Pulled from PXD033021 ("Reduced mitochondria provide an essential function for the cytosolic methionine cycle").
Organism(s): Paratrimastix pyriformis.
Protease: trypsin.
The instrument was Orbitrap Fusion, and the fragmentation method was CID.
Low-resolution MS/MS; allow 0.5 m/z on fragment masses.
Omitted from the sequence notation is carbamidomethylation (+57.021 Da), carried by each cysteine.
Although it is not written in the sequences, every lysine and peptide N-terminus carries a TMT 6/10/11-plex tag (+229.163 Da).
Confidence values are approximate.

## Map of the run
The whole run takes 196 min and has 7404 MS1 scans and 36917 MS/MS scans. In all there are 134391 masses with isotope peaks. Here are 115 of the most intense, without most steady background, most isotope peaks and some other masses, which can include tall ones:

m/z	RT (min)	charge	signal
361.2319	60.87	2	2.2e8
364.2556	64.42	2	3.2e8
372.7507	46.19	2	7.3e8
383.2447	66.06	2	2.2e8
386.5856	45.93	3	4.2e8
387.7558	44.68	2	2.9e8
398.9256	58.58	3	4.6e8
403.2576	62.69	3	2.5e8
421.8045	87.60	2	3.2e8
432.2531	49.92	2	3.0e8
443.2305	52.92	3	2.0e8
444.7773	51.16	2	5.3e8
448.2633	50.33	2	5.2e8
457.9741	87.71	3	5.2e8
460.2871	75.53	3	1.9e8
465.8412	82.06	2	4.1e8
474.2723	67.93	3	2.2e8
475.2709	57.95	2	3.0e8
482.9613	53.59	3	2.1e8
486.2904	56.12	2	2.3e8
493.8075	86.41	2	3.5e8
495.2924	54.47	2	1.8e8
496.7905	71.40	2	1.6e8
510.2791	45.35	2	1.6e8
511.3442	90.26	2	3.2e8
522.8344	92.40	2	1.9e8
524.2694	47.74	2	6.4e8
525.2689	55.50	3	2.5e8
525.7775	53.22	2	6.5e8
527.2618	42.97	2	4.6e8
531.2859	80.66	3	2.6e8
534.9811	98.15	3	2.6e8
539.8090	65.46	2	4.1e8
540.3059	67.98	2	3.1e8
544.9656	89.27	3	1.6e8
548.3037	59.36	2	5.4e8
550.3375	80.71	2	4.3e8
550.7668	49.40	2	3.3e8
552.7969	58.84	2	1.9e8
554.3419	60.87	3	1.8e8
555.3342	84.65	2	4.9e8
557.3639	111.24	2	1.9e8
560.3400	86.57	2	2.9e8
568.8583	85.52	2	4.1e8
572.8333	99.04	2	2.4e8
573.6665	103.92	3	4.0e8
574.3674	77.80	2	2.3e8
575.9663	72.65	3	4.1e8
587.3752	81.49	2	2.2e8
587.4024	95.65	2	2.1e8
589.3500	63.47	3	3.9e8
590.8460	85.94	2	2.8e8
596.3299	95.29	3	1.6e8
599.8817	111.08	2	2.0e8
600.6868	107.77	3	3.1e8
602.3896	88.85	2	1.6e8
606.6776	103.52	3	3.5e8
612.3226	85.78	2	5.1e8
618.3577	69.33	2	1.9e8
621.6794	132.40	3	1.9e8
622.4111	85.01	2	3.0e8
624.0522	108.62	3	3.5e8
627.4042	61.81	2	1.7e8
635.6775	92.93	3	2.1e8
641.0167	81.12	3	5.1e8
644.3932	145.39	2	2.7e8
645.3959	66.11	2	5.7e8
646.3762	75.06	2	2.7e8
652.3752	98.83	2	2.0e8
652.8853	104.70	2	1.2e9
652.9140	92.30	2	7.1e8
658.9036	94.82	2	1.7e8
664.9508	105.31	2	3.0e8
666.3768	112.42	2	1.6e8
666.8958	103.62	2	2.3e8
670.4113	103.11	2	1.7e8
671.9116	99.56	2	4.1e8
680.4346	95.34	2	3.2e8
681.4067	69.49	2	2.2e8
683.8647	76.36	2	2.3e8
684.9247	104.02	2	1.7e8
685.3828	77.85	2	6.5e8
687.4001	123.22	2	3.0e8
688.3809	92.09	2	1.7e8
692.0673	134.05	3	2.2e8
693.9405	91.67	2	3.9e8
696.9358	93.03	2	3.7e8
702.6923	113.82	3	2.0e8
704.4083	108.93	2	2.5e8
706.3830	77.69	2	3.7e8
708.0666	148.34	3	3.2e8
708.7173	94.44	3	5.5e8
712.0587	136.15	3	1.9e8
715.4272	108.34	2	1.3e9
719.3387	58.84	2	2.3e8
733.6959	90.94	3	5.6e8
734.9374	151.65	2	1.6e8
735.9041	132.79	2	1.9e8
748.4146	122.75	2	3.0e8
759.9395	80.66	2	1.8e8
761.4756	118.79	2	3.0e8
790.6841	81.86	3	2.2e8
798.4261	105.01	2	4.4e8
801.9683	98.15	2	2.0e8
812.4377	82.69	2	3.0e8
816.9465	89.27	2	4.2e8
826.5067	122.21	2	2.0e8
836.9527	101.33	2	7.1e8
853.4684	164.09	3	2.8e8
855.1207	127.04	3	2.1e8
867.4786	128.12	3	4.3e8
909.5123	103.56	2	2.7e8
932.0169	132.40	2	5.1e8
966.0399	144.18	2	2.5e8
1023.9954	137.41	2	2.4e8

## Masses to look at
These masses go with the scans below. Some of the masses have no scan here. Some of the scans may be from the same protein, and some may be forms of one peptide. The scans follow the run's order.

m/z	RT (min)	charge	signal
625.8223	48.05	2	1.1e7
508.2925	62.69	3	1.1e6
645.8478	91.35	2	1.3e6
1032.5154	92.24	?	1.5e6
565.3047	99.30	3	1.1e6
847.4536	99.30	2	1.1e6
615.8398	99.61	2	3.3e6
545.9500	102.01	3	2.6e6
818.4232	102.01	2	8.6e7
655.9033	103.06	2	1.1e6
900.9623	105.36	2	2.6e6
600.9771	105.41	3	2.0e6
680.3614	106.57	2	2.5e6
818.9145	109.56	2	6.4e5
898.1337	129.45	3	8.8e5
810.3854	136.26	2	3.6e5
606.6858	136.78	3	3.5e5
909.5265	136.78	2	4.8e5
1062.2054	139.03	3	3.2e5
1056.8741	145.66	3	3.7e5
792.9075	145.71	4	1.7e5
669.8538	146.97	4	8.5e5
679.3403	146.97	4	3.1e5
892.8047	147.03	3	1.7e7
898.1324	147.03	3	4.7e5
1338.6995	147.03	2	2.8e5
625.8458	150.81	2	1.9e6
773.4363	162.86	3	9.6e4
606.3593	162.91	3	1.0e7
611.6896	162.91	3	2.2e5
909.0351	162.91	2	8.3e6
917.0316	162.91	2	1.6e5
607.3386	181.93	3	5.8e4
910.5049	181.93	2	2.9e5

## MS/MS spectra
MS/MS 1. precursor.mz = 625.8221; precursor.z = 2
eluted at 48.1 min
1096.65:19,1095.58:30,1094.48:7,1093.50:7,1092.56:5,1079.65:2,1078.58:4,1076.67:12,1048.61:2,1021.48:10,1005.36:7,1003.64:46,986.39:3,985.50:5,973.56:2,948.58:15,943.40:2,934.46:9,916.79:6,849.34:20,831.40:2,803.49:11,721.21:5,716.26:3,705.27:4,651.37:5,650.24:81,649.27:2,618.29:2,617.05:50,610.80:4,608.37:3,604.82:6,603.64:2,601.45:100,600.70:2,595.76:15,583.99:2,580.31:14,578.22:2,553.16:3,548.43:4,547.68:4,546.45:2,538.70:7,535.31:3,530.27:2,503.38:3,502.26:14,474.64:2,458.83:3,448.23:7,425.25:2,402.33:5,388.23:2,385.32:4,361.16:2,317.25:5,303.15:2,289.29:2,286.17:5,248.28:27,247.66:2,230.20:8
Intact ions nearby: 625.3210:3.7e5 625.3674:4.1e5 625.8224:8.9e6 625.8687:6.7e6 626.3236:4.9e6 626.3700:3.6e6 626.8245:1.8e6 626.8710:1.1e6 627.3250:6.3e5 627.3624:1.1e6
Match: SMSDAQVGAR (99%)
From: Formimidoyltransferase-cyclodeaminase (PAPYR_10839, A0ABQ8U6W1)
Peaks accounted for:
286.17  y3-NH3+
303.15  y3+
317.25  b1+
385.32  y4-NH3+
448.23  b2+
530.27  y5+
535.31  b3+
601.45  y6+
617.05  p-H2O++
650.24  b4+
651.37  b4+ M+1
716.26  y7+
721.21  b5+
803.49  y8+
831.40  b6-H2O+
849.34  b6+
934.46  y9+
948.58  b7+
1005.36  b8+
1076.67  b9+

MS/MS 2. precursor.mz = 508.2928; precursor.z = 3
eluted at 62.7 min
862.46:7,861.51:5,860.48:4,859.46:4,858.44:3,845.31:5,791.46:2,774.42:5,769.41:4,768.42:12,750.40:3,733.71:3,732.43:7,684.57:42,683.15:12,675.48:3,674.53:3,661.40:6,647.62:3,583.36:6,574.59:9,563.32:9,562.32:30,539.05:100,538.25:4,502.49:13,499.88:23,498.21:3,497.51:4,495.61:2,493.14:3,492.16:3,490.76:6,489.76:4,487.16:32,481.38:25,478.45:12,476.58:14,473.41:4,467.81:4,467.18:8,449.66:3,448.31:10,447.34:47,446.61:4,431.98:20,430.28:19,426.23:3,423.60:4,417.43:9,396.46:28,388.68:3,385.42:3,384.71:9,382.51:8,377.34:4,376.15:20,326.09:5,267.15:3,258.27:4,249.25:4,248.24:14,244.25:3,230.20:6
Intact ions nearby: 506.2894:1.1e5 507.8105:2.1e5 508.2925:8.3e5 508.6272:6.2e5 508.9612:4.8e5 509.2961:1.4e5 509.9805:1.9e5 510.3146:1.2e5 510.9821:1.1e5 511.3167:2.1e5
Match: REFEAVDAK (99%)
From: Formimidoyltransferase-cyclodeaminase (PAPYR_10839, A0ABQ8U6W1)
Peaks accounted for:
376.15  y1+
377.34  y1+ M+1
396.46  b4++
430.28  y2-NH3+
431.98  b5++
447.34  y2+
448.31  y2+ M+1
481.38  b6++
487.16  a2+
502.49  p-H2O+++
539.05  b7++
562.32  y3+
563.32  y3+ M+1
574.59  b8++
661.40  y4+
732.43  y5+
791.46  b4+
861.51  y6+
862.46  b5+

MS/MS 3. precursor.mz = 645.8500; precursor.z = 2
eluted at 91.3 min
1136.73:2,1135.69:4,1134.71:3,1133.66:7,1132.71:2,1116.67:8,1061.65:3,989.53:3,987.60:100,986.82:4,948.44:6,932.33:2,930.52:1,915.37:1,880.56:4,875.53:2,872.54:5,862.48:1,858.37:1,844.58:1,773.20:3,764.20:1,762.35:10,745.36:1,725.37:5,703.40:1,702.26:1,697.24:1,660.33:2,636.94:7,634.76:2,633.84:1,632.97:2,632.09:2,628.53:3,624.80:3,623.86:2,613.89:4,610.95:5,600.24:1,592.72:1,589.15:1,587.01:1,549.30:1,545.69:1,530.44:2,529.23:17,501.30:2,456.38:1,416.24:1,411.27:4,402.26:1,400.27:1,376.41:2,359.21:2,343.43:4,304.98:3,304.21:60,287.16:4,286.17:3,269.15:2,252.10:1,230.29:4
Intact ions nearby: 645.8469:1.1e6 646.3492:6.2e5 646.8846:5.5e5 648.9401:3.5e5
Match: EGLMIVDER (99%)
From: Formimidoyltransferase-cyclodeaminase (PAPYR_10839, A0ABQ8U6W1)
Peaks accounted for:
286.17  y2-H2O+
287.16  y2-NH3+
304.21  y2+
529.23  b3+
636.94  p-H2O++
762.35  y6+
872.54  b6+
987.60  b7+
1116.67  b8+

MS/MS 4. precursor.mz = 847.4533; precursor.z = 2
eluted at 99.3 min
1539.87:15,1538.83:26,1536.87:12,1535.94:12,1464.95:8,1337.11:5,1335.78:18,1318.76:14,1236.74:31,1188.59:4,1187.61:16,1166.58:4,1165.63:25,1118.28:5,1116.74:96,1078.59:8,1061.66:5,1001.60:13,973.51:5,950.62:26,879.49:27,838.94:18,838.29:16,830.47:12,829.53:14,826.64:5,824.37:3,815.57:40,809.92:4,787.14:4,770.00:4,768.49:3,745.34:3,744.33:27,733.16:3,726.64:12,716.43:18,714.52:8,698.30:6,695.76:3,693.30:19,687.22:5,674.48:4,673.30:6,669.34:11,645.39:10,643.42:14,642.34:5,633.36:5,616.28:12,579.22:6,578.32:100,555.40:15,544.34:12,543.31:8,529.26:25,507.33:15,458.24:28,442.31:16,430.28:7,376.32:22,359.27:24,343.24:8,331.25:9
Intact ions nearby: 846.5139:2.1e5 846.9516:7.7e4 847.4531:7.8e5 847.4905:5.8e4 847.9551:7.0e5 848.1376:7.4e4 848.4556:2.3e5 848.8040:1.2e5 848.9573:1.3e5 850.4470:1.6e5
Match: EVASQAWDAMK (99%)
From: Formimidoyltransferase-cyclodeaminase (PAPYR_10839, A0ABQ8U6W1)
Peaks accounted for:
331.25  a1+
359.27  b1+
376.32  y1+
430.28  a2+
458.24  b2+
507.33  y2+
529.26  b3+
578.32  y3+
579.22  y3+ M+1
616.28  b4+
693.30  y4+
716.43  a5+
744.33  b5+
745.34  b5+ M+1
815.57  b6+
838.29  p-H2O++
879.49  y5+
950.62  y6+
973.51  a7+
1001.60  b7+
1061.66  y7-NH3+
1078.59  y7+
1116.74  b8+
1165.63  y8+
1166.58  y8+ M+1
1187.61  b9+
1188.59  b9+ M+1
1236.74  y9+
1318.76  b10+
1335.78  y10+

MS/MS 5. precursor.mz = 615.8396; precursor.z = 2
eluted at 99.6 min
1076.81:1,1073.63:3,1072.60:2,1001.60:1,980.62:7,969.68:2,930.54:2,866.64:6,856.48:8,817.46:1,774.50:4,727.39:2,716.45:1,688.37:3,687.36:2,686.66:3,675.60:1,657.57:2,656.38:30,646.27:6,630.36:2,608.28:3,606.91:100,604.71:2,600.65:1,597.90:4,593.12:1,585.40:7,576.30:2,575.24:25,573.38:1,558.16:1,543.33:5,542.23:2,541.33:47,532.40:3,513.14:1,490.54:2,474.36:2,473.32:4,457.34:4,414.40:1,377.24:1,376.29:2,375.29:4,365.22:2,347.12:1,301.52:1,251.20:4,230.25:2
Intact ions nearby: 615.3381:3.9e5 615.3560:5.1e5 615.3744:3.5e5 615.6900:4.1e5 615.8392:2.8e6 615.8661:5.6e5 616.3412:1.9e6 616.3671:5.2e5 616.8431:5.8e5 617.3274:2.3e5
Match: GAVQAPLNTM (99%)
From: Formimidoyltransferase-cyclodeaminase (PAPYR_10839, A0ABQ8U6W1)
Peaks accounted for:
251.20  y2+
457.34  b3+
575.24  y5+
576.30  y5+ M+1
585.40  b4+
606.91  p-H2O++
646.27  y6+
656.38  b5+
657.57  b5+ M+1
774.50  y7+
856.48  y8-NH3+
866.64  b7+
980.62  b8+

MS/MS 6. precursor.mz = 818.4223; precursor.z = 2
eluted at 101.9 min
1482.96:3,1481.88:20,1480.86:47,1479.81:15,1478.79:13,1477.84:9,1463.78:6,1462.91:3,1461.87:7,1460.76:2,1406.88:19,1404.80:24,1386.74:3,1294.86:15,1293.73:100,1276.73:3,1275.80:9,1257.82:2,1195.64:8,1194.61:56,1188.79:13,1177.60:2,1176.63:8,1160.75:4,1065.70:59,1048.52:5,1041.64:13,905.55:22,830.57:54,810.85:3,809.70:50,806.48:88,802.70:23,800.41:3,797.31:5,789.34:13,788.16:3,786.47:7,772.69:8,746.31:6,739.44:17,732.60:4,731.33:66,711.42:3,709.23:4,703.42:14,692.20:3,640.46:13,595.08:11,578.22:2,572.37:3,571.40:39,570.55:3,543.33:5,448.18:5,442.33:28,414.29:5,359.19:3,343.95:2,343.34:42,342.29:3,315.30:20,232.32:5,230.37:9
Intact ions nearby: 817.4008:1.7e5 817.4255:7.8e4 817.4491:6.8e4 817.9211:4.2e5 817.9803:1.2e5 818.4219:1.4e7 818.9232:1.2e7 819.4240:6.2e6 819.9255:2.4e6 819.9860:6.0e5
Match: IVECVPNFSEGR (99%)
From: Formimidoyltransferase-cyclodeaminase (PAPYR_10839, A0ABQ8U6W1)
Peaks accounted for:
232.32  y2+
315.30  a1+
343.34  b1+
414.29  a2+
442.33  b2+
448.18  y4+
543.33  a3+
571.40  b3+
572.37  b3+ M+1
703.42  a4+
731.33  b4+
789.34  y7-NH3+
802.70  a5+
806.48  y7+
809.70  p-H2O++
830.57  b5+
905.55  y8+
1041.64  b7+
1048.52  y9-NH3+
1065.70  y9+
1160.75  a8+
1176.63  y10-H2O+
1188.79  b8+
1194.61  y10+
1195.64  y10+ M+1
1257.82  b9-H2O+
1275.80  b9+
1293.73  y11+
1294.86  y11+ M+1
1386.74  b10-H2O+
1404.80  b10+
1461.87  b11+
1462.91  b11+ M+1

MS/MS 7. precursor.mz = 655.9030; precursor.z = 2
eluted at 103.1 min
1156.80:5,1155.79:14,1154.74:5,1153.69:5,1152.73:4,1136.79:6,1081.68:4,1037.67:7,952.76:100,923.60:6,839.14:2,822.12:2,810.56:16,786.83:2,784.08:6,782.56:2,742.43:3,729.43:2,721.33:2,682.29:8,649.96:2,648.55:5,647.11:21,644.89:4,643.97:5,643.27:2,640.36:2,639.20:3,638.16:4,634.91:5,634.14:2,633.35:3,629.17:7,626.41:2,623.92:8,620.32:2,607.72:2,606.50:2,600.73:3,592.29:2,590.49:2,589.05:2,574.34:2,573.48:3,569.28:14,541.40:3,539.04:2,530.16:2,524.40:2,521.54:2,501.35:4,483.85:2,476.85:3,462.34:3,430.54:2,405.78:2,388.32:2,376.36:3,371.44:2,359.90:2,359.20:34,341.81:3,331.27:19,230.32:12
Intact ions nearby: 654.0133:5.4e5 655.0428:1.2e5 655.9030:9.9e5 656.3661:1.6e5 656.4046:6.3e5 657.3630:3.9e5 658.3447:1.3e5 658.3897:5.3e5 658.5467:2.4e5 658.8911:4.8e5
Match: EPLLQLNVR (99%)
From: Formimidoyltransferase-cyclodeaminase (PAPYR_10839, A0ABQ8U6W1)
Peaks accounted for:
331.27  a1+
359.20  b1+
388.32  y3+
476.85  y8++
501.35  y4+
541.40  a3+
569.28  b3+
647.11  p-H2O++
682.29  b4+
742.43  y6+
810.56  b5+
923.60  b6+
952.76  y8+
1037.67  b7+
1136.79  b8+

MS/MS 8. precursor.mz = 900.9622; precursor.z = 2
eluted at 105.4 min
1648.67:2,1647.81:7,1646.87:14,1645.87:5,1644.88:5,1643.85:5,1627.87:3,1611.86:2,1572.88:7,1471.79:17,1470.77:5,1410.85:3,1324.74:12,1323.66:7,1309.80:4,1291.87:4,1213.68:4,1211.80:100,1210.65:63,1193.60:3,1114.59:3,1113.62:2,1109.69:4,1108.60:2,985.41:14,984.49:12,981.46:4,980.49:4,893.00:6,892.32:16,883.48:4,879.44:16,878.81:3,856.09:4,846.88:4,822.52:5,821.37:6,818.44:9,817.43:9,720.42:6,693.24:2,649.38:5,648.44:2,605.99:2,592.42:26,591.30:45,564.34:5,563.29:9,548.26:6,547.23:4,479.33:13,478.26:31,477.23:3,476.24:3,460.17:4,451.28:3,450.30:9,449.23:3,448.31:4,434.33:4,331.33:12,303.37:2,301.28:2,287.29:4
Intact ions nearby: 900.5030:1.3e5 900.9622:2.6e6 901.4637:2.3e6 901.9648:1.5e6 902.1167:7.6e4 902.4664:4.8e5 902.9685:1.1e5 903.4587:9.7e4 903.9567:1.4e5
Match: TFLPEYGATVTGCR (99%)
From: Formimidoyltransferase-cyclodeaminase (PAPYR_10839, A0ABQ8U6W1)
Peaks accounted for:
303.37  a1+
331.33  b1+
450.30  a2+
460.17  b2-H2O+
476.24  y4-NH3+
478.26  b2+
479.33  b2+ M+1
563.29  a3+
591.30  b3+
605.99  y11++
693.24  y6+
817.43  b5+
821.37  y8+
892.32  p-H2O++
980.49  b6+
984.49  y9+
1108.60  b8+
1113.62  y10+
1193.60  y11-NH3+
1210.65  y11+
1323.66  y12+
1470.77  y13+

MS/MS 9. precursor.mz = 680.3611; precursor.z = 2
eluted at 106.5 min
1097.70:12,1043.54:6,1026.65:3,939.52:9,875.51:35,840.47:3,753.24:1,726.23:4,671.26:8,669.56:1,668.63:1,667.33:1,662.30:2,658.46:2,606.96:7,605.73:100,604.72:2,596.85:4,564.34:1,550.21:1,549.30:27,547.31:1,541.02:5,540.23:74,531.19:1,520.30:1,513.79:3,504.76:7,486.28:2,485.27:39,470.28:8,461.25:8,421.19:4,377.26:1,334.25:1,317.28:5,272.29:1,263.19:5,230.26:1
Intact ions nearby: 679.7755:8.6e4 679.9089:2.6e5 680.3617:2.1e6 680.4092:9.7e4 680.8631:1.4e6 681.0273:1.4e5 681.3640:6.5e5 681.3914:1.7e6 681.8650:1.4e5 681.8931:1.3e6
Match: SPAPGGGSVSALM (99%)
From: Formimidoyltransferase-cyclodeaminase (PAPYR_10839, A0ABQ8U6W1)
Peaks accounted for:
263.19  y2+
317.28  b1+
334.25  y3+
421.19  y4+
485.27  b3+
486.28  b3+ M+1
520.30  y5+
564.34  b4-H2O+
671.26  p-H2O++
840.47  b8+
875.51  y10+
939.52  b9+
1026.65  b10+
1043.54  y12+
1097.70  b11+

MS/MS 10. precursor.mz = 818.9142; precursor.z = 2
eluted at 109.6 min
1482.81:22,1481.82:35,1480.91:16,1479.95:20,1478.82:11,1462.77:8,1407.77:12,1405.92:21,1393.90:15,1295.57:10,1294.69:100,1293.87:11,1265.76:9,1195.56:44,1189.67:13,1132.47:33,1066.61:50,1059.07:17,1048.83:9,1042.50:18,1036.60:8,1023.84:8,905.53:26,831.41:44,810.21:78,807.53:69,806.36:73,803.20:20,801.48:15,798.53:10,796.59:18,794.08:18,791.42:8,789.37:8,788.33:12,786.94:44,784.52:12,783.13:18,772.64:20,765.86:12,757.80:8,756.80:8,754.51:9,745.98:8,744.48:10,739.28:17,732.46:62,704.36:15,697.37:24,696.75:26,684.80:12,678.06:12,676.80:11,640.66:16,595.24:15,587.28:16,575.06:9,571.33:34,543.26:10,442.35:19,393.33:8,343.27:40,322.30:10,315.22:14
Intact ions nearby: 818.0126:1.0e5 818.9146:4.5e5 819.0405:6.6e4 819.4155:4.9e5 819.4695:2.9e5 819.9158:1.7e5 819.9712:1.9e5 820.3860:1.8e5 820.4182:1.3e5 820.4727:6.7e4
Match: not identified

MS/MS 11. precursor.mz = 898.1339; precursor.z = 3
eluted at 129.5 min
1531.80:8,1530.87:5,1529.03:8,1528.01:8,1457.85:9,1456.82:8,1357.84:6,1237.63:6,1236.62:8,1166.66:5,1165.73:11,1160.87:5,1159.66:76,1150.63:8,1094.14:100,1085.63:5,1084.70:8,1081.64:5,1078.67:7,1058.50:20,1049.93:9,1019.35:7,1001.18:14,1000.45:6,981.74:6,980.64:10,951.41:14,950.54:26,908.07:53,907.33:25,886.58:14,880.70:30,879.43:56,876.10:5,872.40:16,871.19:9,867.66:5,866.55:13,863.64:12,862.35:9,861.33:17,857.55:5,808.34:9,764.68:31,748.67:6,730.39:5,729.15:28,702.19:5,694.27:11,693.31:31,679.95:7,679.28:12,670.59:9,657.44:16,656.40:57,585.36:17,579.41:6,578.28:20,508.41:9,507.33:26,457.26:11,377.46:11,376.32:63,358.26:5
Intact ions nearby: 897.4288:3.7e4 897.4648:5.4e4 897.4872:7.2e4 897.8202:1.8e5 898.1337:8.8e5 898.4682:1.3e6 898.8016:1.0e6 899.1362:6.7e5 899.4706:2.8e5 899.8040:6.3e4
Compared with scan 4, the neutral mass is about 998.49 Da heavier. Shared peaks include that scan's y2+, y3+, y4+, y5+, y6+, y7+, y8+ and y9+. Moved by the same mass: scan 4's b1+ to 1357.84 (b11+ here), b2+ to 1456.82 (b12+ here).
Match: GAVQAPLNTM(+15.99)EVASQAWDAMK (99%)
From: Formimidoyltransferase-cyclodeaminase (PAPYR_10839, A0ABQ8U6W1)
Peaks accounted for:
376.32  y1+
377.46  y1+ M+1
457.26  b3+
507.33  y2+
508.41  y2+ M+1
578.28  y3+
579.41  y3+ M+1
585.36  b4+
656.40  b5+
657.44  b5+ M+1
670.59  b11-H2O++
679.28  b11++
693.31  y4+
694.27  y4+ M+1
729.15  b12++
764.68  b13++
808.34  b14++
866.55  b7+
867.66  b7+ M+1
872.40  b15++
879.43  y5+
907.33  b16++
950.54  y6+
951.41  y6+ M+1
980.64  b8+
981.74  b8+ M+1
1000.45  b17++
1058.50  b18++
1078.67  y7+
1081.64  b9+
1084.70  b19-H2O++
1165.73  y8+
1166.66  y8+ M+1
1236.62  y9+
1237.63  y9+ M+1
1357.84  b11+
1456.82  b12+

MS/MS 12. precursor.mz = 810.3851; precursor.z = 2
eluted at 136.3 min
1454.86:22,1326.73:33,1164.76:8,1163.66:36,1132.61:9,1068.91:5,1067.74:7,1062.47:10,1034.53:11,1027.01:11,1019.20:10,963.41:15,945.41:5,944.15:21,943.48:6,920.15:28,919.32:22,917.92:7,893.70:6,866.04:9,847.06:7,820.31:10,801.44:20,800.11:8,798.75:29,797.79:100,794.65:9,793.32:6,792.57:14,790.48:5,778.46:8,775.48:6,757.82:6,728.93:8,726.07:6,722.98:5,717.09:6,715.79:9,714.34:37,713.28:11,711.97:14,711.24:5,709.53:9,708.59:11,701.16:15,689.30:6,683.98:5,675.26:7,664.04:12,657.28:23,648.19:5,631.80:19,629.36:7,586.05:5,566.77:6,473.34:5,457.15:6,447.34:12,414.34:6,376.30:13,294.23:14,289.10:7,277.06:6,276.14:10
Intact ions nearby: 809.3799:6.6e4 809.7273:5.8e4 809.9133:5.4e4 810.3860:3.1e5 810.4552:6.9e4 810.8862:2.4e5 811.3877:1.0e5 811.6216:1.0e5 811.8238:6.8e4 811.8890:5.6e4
Match: AIGWYVDEYQM(+15.99) (99%)
From: Formimidoyltransferase-cyclodeaminase (PAPYR_10839, A0ABQ8U6W1)
Peaks accounted for:
276.14  y2-H2O+
294.23  y2+
414.34  b2+
457.15  y3+
586.05  y4+
629.36  a4+
657.28  b4+
701.16  y5+
792.57  a5+
800.11  y6+
801.44  p-H2O++
820.31  b5+
919.32  b6+
945.41  y7-H2O+
963.41  y7+
1034.53  b7+
1163.66  b8+
1164.76  b8+ M+1
1326.73  b9+
1454.86  b10+

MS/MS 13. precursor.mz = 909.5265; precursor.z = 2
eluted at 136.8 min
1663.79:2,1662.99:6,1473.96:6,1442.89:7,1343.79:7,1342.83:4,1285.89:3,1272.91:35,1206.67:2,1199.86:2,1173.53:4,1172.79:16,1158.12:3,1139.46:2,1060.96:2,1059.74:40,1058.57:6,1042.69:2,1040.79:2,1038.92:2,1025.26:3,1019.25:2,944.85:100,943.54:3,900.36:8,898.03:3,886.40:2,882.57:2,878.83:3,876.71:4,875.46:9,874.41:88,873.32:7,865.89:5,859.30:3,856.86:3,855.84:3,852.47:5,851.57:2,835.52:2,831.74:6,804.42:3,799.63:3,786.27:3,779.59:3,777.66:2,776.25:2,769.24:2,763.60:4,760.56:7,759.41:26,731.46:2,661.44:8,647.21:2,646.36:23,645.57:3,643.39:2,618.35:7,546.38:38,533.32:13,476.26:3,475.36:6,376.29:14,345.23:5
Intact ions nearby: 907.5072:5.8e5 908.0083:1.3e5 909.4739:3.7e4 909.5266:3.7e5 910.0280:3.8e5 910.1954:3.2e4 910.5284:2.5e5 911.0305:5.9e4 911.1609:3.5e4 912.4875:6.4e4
Match: DMGIIN(+0.98)ALVDAVK (98%)
From: Formimidoyltransferase-cyclodeaminase (PAPYR_10839, A0ABQ8U6W1)
Peaks accounted for:
345.23  b1+
376.29  y1+
475.36  y2+
476.26  b2+
533.32  b3+
546.38  y3+
618.35  a4+
646.36  b4+
647.21  b4+ M+1
661.44  y4+
731.46  a5+
759.41  b5+
874.41  b6+
875.46  b6+ M+1
900.36  p-H2O++
944.85  y7+
1042.69  y8-NH3+
1058.57  b8+
1059.74  y8+
1172.79  y9+
1285.89  y10+
1342.83  y11+
1343.79  b11+
1442.89  b12+
1473.96  y12+

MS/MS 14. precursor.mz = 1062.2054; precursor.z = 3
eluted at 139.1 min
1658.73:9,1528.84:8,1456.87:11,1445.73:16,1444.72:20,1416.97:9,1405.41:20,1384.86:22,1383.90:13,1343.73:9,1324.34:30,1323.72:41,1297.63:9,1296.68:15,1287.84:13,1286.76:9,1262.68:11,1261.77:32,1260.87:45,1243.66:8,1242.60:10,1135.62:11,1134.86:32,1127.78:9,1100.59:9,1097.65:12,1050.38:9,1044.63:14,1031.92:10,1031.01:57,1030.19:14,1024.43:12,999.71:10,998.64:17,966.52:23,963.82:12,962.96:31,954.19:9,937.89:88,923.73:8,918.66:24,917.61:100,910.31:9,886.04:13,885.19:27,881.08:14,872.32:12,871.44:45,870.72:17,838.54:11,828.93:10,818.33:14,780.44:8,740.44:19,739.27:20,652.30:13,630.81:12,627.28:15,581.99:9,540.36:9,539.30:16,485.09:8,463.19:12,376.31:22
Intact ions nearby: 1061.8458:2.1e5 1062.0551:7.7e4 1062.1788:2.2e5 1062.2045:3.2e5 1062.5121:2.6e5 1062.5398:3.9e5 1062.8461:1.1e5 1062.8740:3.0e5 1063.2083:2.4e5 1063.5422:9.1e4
Match: M(+15.99)GAVDVVPFVPVANVTTDECVEM(+15.99)SK (99%)
From: Formimidoyltransferase-cyclodeaminase (PAPYR_10839, A0ABQ8U6W1)
Peaks accounted for:
376.31  y1+
463.19  y2+
739.27  y4+
818.33  b6+
838.54  y5+
871.44  b15++
917.61  b7+
918.66  b7+ M+1
954.19  y15-H2O++
962.96  y15++
998.64  y6+
999.71  y6+ M+1
1127.78  y7+
1134.86  y18++
1242.60  y8+
1243.66  y8+ M+1
1260.87  b10+
1261.77  b10+ M+1
1343.73  y9+
1444.72  y10+
1445.73  y10+ M+1
1456.87  b12+

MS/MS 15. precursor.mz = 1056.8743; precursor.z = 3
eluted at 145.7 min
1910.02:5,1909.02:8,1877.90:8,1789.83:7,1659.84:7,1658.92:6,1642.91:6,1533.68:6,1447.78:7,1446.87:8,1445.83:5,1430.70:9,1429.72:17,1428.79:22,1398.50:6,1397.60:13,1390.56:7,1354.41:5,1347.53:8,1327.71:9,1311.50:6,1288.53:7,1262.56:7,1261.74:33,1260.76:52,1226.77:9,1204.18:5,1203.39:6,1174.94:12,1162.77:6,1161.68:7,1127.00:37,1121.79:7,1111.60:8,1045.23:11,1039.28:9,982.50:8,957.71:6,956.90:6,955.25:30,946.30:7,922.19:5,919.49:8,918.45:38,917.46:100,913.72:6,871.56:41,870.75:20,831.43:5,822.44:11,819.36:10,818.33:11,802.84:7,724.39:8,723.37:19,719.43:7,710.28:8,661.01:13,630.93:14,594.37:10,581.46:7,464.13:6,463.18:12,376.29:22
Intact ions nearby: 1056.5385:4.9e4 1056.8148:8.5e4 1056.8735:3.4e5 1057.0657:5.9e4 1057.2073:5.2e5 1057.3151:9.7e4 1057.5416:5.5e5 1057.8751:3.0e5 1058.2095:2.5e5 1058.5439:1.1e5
Relative to scan 14, this peptide measures about 15.99 Da lighter. Shared peaks include scan 14's b6+, b7+, b10+, y1+ and y2+. Shifted by that mass: that scan's y4+ to 723.37, y5+ to 822.44, y6+ to 982.50, y7+ to 1111.60, y8+ to 1226.77.
Match: M(+15.99)GAVDVVPFVPVANVTTDECVEMSK (99%)
From: Formimidoyltransferase-cyclodeaminase (PAPYR_10839, A0ABQ8U6W1)
Peaks accounted for:
376.29  y1+
463.18  y2+
594.37  y3+
630.93  b10++
719.43  b5+
723.37  y4+
724.39  y4+ M+1
818.33  b6+
822.44  y5+
870.75  b15++
917.46  b7+
918.45  b7+ M+1
955.25  y15++
982.50  y6+
1111.60  y7+
1127.00  y18++
1161.68  b9+
1162.77  b9+ M+1
1226.77  y8+
1260.76  b10+
1261.74  b10+ M+1
1327.71  y9+
1397.60  b24++
1428.79  y10+
1429.72  y10+ M+1
1909.02  y15+
1910.02  y15+ M+1

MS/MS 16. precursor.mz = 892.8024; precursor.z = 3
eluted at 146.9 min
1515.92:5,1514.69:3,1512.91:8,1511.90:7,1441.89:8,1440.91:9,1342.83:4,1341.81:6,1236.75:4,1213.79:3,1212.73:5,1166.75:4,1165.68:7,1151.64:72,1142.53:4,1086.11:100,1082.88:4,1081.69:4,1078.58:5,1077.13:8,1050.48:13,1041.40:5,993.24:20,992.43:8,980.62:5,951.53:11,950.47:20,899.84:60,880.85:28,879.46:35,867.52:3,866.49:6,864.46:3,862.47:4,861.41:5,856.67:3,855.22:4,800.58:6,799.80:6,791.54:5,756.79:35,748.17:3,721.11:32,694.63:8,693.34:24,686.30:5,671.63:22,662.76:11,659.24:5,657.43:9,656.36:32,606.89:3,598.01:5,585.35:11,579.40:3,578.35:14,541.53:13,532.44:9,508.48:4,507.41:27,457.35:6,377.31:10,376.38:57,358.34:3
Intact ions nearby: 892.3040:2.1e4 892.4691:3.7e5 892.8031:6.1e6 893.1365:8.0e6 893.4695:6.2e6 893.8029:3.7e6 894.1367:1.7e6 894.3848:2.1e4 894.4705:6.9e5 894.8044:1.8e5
Against scan 11, this peptide measures about 15.99 Da lighter. Recurring here: scan 11's y2+, y3+, y4+, y5+, y6+, y7+, y8+ and y9+. Moved by the same mass, divided by the ion's charge: that scan's b11+ to 1341.81, b11++ to 671.63, b12+ to 1440.91, b12++ to 721.11, b13++ to 756.79.
Match: GAVQAPLNTMEVASQAWDAMK (99%)
From: Formimidoyltransferase-cyclodeaminase (PAPYR_10839, A0ABQ8U6W1)
Peaks accounted for:
376.38  y1+
377.31  y1+ M+1
457.35  b3+
507.41  y2+
508.48  y2+ M+1
541.53  b9++
578.35  y3+
579.40  y3+ M+1
585.35  b4+
598.01  b10-H2O++
606.89  b10++
656.36  b5+
657.43  b5+ M+1
671.63  b11++
693.34  y4+
721.11  b12++
756.79  b13++
861.41  y5-H2O+
866.49  b7+
867.52  b7+ M+1
879.46  y5+
899.84  b16++
950.47  y6+
951.53  y6+ M+1
980.62  b8+
992.43  b17++
1050.48  b18++
1078.58  y7+
1081.69  b9+
1165.68  y8+
1166.75  y8+ M+1
1212.73  b10+
1213.79  b10+ M+1
1236.75  y9+
1341.81  b11+
1342.83  b11+ M+1
1440.91  b12+
1441.89  b12+ M+1
1511.90  b13+
1512.91  b13+ M+1

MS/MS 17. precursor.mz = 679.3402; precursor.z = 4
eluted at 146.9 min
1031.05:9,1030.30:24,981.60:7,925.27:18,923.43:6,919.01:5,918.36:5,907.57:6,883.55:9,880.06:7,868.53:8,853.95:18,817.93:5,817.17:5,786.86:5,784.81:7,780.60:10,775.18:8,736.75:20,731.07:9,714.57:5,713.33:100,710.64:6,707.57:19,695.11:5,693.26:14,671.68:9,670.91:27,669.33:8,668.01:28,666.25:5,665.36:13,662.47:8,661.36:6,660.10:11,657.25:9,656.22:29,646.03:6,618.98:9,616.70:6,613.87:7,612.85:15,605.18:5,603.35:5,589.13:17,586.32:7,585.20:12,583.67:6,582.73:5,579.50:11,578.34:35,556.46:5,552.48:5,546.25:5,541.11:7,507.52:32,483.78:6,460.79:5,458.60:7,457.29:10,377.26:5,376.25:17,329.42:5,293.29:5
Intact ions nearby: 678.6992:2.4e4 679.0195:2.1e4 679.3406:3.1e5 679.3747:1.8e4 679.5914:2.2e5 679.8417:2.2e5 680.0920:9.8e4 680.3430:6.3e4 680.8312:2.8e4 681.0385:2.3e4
Against scan 16, the neutral mass is about 37.95 Da heavier. Shared peaks include scan 16's b3+, b4+, b5+, y1+, y2+, y3+ and y4+.
Match: GAVQAPLNTMEVASQAWDAMK plus a calcium ion in place of two protons (+37.947 Da), site not determined (90%)
From: Formimidoyltransferase-cyclodeaminase (PAPYR_10839, A0ABQ8U6W1)
Peaks accounted for:
376.25  y1+
377.26  y1+ M+1
457.29  b3+
507.52  y2+
578.34  y3+
579.50  y3+ M+1
585.20  b4+
618.98  y9++
656.22  b5+
657.25  b5+ M+1
693.26  y4+
731.07  b12-H2O++
925.27  y14++
981.60  y15++
1030.30  y16++

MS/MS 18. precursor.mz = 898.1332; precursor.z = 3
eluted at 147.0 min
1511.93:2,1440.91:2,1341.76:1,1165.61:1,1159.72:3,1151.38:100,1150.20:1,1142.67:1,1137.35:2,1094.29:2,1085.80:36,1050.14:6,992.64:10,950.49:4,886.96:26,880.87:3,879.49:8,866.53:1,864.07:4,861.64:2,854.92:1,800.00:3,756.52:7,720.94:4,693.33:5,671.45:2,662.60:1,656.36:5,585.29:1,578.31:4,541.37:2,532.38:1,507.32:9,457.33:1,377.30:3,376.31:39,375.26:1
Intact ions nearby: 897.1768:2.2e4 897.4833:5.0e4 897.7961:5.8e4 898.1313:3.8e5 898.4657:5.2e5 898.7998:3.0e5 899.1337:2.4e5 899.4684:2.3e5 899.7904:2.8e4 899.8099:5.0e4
Same precursor as scan 11, but 18 min later. The peaks in common include scan 11's b7+, y1+, y2+, y3+, y4+, y5+, y6+ and y8+.
Match: GAVQAPLNTM(+15.99)EVASQAWDAMK (60%); else GAVQAPLNTMEVASQAWDAM(+15.99)K (30%); else GAVQAPLNTMEVASQAW(+15.99)DAMK (5%)
From: Formimidoyltransferase-cyclodeaminase (PAPYR_10839, A0ABQ8U6W1)
Fragments explained for the first candidate:
376.31  y1+
377.30  y1+ M+1
457.33  b3+
507.32  y2+
578.31  y3+
656.36  b5+
693.33  y4+
866.53  b7+
879.49  y5+
950.49  y6+
1165.61  y8+

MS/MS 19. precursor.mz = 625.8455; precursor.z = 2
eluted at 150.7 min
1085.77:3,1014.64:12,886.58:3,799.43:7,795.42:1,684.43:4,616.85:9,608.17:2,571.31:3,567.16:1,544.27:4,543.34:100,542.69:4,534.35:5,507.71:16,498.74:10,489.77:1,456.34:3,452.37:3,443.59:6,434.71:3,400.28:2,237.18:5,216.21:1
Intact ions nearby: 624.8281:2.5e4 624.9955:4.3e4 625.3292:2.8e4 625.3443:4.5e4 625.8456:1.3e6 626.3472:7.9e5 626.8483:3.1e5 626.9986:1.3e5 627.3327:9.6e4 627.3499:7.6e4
Match: LIDLDSQAF (99%)
From: Formimidoyltransferase-cyclodeaminase (PAPYR_10839, A0ABQ8U6W1)
Peaks accounted for:
237.18  y2+
452.37  y4+
456.34  b2+
543.34  a3+
571.31  b3+
616.85  p-H2O++
684.43  b4+
795.42  y7+
799.43  b5+
886.58  b6+
1014.64  b7+
1085.77  b8+

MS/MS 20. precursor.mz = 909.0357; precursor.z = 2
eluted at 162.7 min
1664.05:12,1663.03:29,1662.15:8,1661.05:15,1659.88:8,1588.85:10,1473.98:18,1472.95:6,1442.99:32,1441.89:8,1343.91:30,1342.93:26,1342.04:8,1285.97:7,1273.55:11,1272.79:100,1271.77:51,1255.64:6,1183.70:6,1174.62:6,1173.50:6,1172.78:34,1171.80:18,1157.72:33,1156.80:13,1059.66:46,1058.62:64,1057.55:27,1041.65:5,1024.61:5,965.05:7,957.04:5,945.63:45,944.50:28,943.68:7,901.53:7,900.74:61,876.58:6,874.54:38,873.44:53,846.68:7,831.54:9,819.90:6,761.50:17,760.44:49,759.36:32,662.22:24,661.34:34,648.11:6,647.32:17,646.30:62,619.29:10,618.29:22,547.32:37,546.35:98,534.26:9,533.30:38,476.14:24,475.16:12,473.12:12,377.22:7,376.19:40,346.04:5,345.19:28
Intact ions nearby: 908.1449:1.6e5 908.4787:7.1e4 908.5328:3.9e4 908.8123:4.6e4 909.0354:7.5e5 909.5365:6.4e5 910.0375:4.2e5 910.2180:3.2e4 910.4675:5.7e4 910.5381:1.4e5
Relative to scan 13, the neutral mass is about 0.98 Da lighter. The peaks in common include scan 13's b2+, b3+, b4+, b5+, y1+, y2+, y3+ and y4+.
Match: DMGIINALVDAVK (99%)
From: Formimidoyltransferase-cyclodeaminase (PAPYR_10839, A0ABQ8U6W1)
Peaks accounted for:
345.19  b1+
376.19  y1+
377.22  y1+ M+1
475.16  y2+
476.14  b2+
533.30  b3+
534.26  b3+ M+1
546.35  y3+
547.32  y3+ M+1
618.29  a4+
646.30  b4+
647.32  b4+ M+1
661.34  y4+
759.36  b5+
760.44  y5+
761.50  y5+ M+1
873.44  y6+ or b6+
944.50  b7+ or y7+
1041.65  y8-NH3+
1057.55  b8+
1058.62  y8+
1059.66  y8+ M+1
1156.80  b9+
1171.80  y9+
1271.77  b10+
1441.89  b12+
1472.95  y12+

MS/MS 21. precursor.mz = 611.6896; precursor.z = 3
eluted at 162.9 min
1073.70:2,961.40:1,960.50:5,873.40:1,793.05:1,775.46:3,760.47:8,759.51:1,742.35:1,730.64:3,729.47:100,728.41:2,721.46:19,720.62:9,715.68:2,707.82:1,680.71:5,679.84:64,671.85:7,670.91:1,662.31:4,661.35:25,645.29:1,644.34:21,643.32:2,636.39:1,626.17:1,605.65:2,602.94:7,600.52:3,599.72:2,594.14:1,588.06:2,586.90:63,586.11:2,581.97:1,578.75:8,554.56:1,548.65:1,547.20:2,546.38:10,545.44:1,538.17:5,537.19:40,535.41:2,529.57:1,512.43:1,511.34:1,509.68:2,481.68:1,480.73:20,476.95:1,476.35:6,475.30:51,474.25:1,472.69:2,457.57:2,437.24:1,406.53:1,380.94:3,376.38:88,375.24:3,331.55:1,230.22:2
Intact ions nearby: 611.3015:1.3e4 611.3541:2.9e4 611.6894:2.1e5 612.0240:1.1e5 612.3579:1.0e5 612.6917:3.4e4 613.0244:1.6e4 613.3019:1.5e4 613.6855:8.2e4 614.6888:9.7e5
Relative to scan 20, this peptide measures about 15.99 Da heavier. The peaks in common include that scan's y1+, y2+, y3+, y4+ and y5+. Moved by the same mass: that scan's b5+ to 775.46, b8+ to 1073.70.
Match: DM(+15.99)GIINALVDAVK (99%)
From: Formimidoyltransferase-cyclodeaminase (PAPYR_10839, A0ABQ8U6W1)
Peaks accounted for:
376.38  y1+
380.94  y5++
475.30  y2+
476.35  y2+ M+1
480.73  b7++
537.19  b8++
546.38  y3+
547.20  y3+ M+1
605.65  p-H2O+++
661.35  y4+
679.84  b11++
720.62  b12-H2O++
729.47  b12++
760.47  y5+
775.46  b5+
960.50  b7+
961.40  b7+ M+1
1073.70  b8+

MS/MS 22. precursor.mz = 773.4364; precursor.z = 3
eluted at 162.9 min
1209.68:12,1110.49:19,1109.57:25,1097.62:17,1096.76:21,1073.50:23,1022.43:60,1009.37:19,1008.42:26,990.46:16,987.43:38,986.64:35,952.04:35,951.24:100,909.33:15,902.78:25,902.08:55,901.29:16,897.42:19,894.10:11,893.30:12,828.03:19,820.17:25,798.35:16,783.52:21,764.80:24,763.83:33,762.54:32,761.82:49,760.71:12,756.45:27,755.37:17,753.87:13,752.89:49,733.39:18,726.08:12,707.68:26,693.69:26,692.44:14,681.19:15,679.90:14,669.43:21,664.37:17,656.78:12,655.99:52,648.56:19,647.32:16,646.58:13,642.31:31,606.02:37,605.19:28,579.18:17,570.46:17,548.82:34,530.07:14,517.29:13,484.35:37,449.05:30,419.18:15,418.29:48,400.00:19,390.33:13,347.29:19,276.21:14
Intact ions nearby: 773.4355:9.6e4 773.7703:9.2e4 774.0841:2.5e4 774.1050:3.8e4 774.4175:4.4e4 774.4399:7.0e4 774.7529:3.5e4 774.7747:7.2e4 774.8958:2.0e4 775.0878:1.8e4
Match: NVLINLAEITDTQFVAATR (90%)
From: Formimidoyltransferase-cyclodeaminase (PAPYR_10839, A0ABQ8U6W1)
Peaks accounted for:
276.21  y2+
347.29  y3+
418.29  y4+
419.18  y4+ M+1
517.29  y5+
655.99  b10++
664.37  y6+
669.43  b4+
763.83  b12++
783.52  b5+
828.03  b13++
951.24  b15++
986.64  b16++
1008.42  y9+
1009.37  y9+ M+1
1022.43  b17++
1096.76  b8+
1097.62  b8+ M+1
1109.57  y10+
1110.49  y10+ M+1
1209.68  b9+

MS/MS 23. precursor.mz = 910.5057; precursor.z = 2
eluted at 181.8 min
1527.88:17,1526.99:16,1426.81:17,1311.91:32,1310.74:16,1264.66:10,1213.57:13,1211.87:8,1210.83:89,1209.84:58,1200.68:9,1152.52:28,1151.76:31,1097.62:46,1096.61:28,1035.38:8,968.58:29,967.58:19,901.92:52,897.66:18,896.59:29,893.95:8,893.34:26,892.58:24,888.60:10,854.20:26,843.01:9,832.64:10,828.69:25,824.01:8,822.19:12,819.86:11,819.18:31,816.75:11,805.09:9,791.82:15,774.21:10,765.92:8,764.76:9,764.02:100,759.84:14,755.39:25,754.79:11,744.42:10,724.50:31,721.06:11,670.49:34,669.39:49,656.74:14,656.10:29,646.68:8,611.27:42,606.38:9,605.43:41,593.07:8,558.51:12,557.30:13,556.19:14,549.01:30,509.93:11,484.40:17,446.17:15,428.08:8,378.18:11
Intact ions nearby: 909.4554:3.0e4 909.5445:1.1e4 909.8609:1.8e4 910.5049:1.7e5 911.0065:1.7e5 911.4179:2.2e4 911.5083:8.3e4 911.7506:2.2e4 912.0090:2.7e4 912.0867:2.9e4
Against scan 22, this peptide measures about 498.29 Da lighter. Recurring here: scan 22's b4+, b8+ and b9+. Moved by the same mass: that scan's y10+ to 611.27 (y5+ here).
Match: NVLINLAEITDTQF (99%)
From: Formimidoyltransferase-cyclodeaminase (PAPYR_10839, A0ABQ8U6W1)
Peaks accounted for:
378.18  y3-NH3+
556.19  b3+
593.07  y5-H2O+
611.27  y5+
669.39  b4+
724.50  y6+
755.39  a5+
896.59  b6+
897.66  b6+ M+1
901.92  p-H2O++
967.58  b7+
1096.61  b8+
1151.76  y10+
1209.84  b9+
1264.66  y11+
1310.74  b10+
1526.99  b12+
1527.88  b12+ M+1

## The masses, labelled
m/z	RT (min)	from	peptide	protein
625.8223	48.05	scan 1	SMSDAQVGAR	Formimidoyltransferase-cyclodeaminase (A0ABQ8U6W1)
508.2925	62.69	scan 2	REFEAVDAK	Formimidoyltransferase-cyclodeaminase (A0ABQ8U6W1)
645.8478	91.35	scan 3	EGLMIVDER	Formimidoyltransferase-cyclodeaminase (A0ABQ8U6W1)
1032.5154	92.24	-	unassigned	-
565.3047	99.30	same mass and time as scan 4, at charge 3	EVASQAWDAMK	Formimidoyltransferase-cyclodeaminase (A0ABQ8U6W1)
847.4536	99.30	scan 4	EVASQAWDAMK	Formimidoyltransferase-cyclodeaminase (A0ABQ8U6W1)
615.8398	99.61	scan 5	GAVQAPLNTM	Formimidoyltransferase-cyclodeaminase (A0ABQ8U6W1)
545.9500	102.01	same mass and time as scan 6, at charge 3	IVECVPNFSEGR	Formimidoyltransferase-cyclodeaminase (A0ABQ8U6W1)
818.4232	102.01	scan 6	IVECVPNFSEGR	Formimidoyltransferase-cyclodeaminase (A0ABQ8U6W1)
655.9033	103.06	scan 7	EPLLQLNVR	Formimidoyltransferase-cyclodeaminase (A0ABQ8U6W1)
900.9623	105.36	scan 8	TFLPEYGATVTGCR	Formimidoyltransferase-cyclodeaminase (A0ABQ8U6W1)
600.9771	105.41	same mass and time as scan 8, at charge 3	TFLPEYGATVTGCR	Formimidoyltransferase-cyclodeaminase (A0ABQ8U6W1)
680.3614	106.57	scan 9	SPAPGGGSVSALM	Formimidoyltransferase-cyclodeaminase (A0ABQ8U6W1)
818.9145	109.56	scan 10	unassigned	-
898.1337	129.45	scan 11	GAVQAPLNTM(+15.99)EVASQAWDAMK	Formimidoyltransferase-cyclodeaminase (A0ABQ8U6W1)
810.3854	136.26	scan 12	AIGWYVDEYQM(+15.99)	Formimidoyltransferase-cyclodeaminase (A0ABQ8U6W1)
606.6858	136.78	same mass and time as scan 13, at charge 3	DMGIIN(+0.98)ALVDAVK	Formimidoyltransferase-cyclodeaminase (A0ABQ8U6W1)
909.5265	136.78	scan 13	DMGIIN(+0.98)ALVDAVK	Formimidoyltransferase-cyclodeaminase (A0ABQ8U6W1)
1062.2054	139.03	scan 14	M(+15.99)GAVDVVPFVPVANVTTDECVEM(+15.99)SK	Formimidoyltransferase-cyclodeaminase (A0ABQ8U6W1)
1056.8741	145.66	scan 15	M(+15.99)GAVDVVPFVPVANVTTDECVEMSK	Formimidoyltransferase-cyclodeaminase (A0ABQ8U6W1)
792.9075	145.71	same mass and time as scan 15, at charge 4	M(+15.99)GAVDVVPFVPVANVTTDECVEMSK	Formimidoyltransferase-cyclodeaminase (A0ABQ8U6W1)
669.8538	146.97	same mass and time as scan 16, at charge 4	GAVQAPLNTMEVASQAWDAMK	Formimidoyltransferase-cyclodeaminase (A0ABQ8U6W1)
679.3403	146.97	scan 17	GAVQAPLNTMEVASQAWDAMK with a calcium ion in place of two protons (+37.947 Da); the site is not settled	Formimidoyltransferase-cyclodeaminase (A0ABQ8U6W1)
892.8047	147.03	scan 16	GAVQAPLNTMEVASQAWDAMK	Formimidoyltransferase-cyclodeaminase (A0ABQ8U6W1)
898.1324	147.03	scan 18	GAVQAPLNTM(+15.99)EVASQAWDAMK (site uncertain)	Formimidoyltransferase-cyclodeaminase (A0ABQ8U6W1)
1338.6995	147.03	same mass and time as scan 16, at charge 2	GAVQAPLNTMEVASQAWDAMK	Formimidoyltransferase-cyclodeaminase (A0ABQ8U6W1)
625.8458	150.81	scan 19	LIDLDSQAF	Formimidoyltransferase-cyclodeaminase (A0ABQ8U6W1)
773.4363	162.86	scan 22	NVLINLAEITDTQFVAATR	Formimidoyltransferase-cyclodeaminase (A0ABQ8U6W1)
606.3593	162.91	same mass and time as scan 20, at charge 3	DMGIINALVDAVK	Formimidoyltransferase-cyclodeaminase (A0ABQ8U6W1)
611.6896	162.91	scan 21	DM(+15.99)GIINALVDAVK	Formimidoyltransferase-cyclodeaminase (A0ABQ8U6W1)
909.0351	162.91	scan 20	DMGIINALVDAVK	Formimidoyltransferase-cyclodeaminase (A0ABQ8U6W1)
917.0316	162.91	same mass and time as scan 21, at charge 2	DM(+15.99)GIINALVDAVK	Formimidoyltransferase-cyclodeaminase (A0ABQ8U6W1)
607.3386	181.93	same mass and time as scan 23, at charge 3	NVLINLAEITDTQF	Formimidoyltransferase-cyclodeaminase (A0ABQ8U6W1)
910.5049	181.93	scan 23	NVLINLAEITDTQF	Formimidoyltransferase-cyclodeaminase (A0ABQ8U6W1)

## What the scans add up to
- Scans 1, 2, 3, 4, 5, 6, 7, 8, 9, 11, 12, 13, 14, 15, 16, 17, 18, 19, 20, 21, 22 and 23: 16 peptides of Formimidoyltransferase-cyclodeaminase (PAPYR_10839, A0ABQ8U6W1). These scans cover residues 4-28, 85-109, 166-179, 221-231, 289-297, 330-338, 348-360, 379-387, 405-413, 438-458, 468-477 and 489-507 of its 540 residues.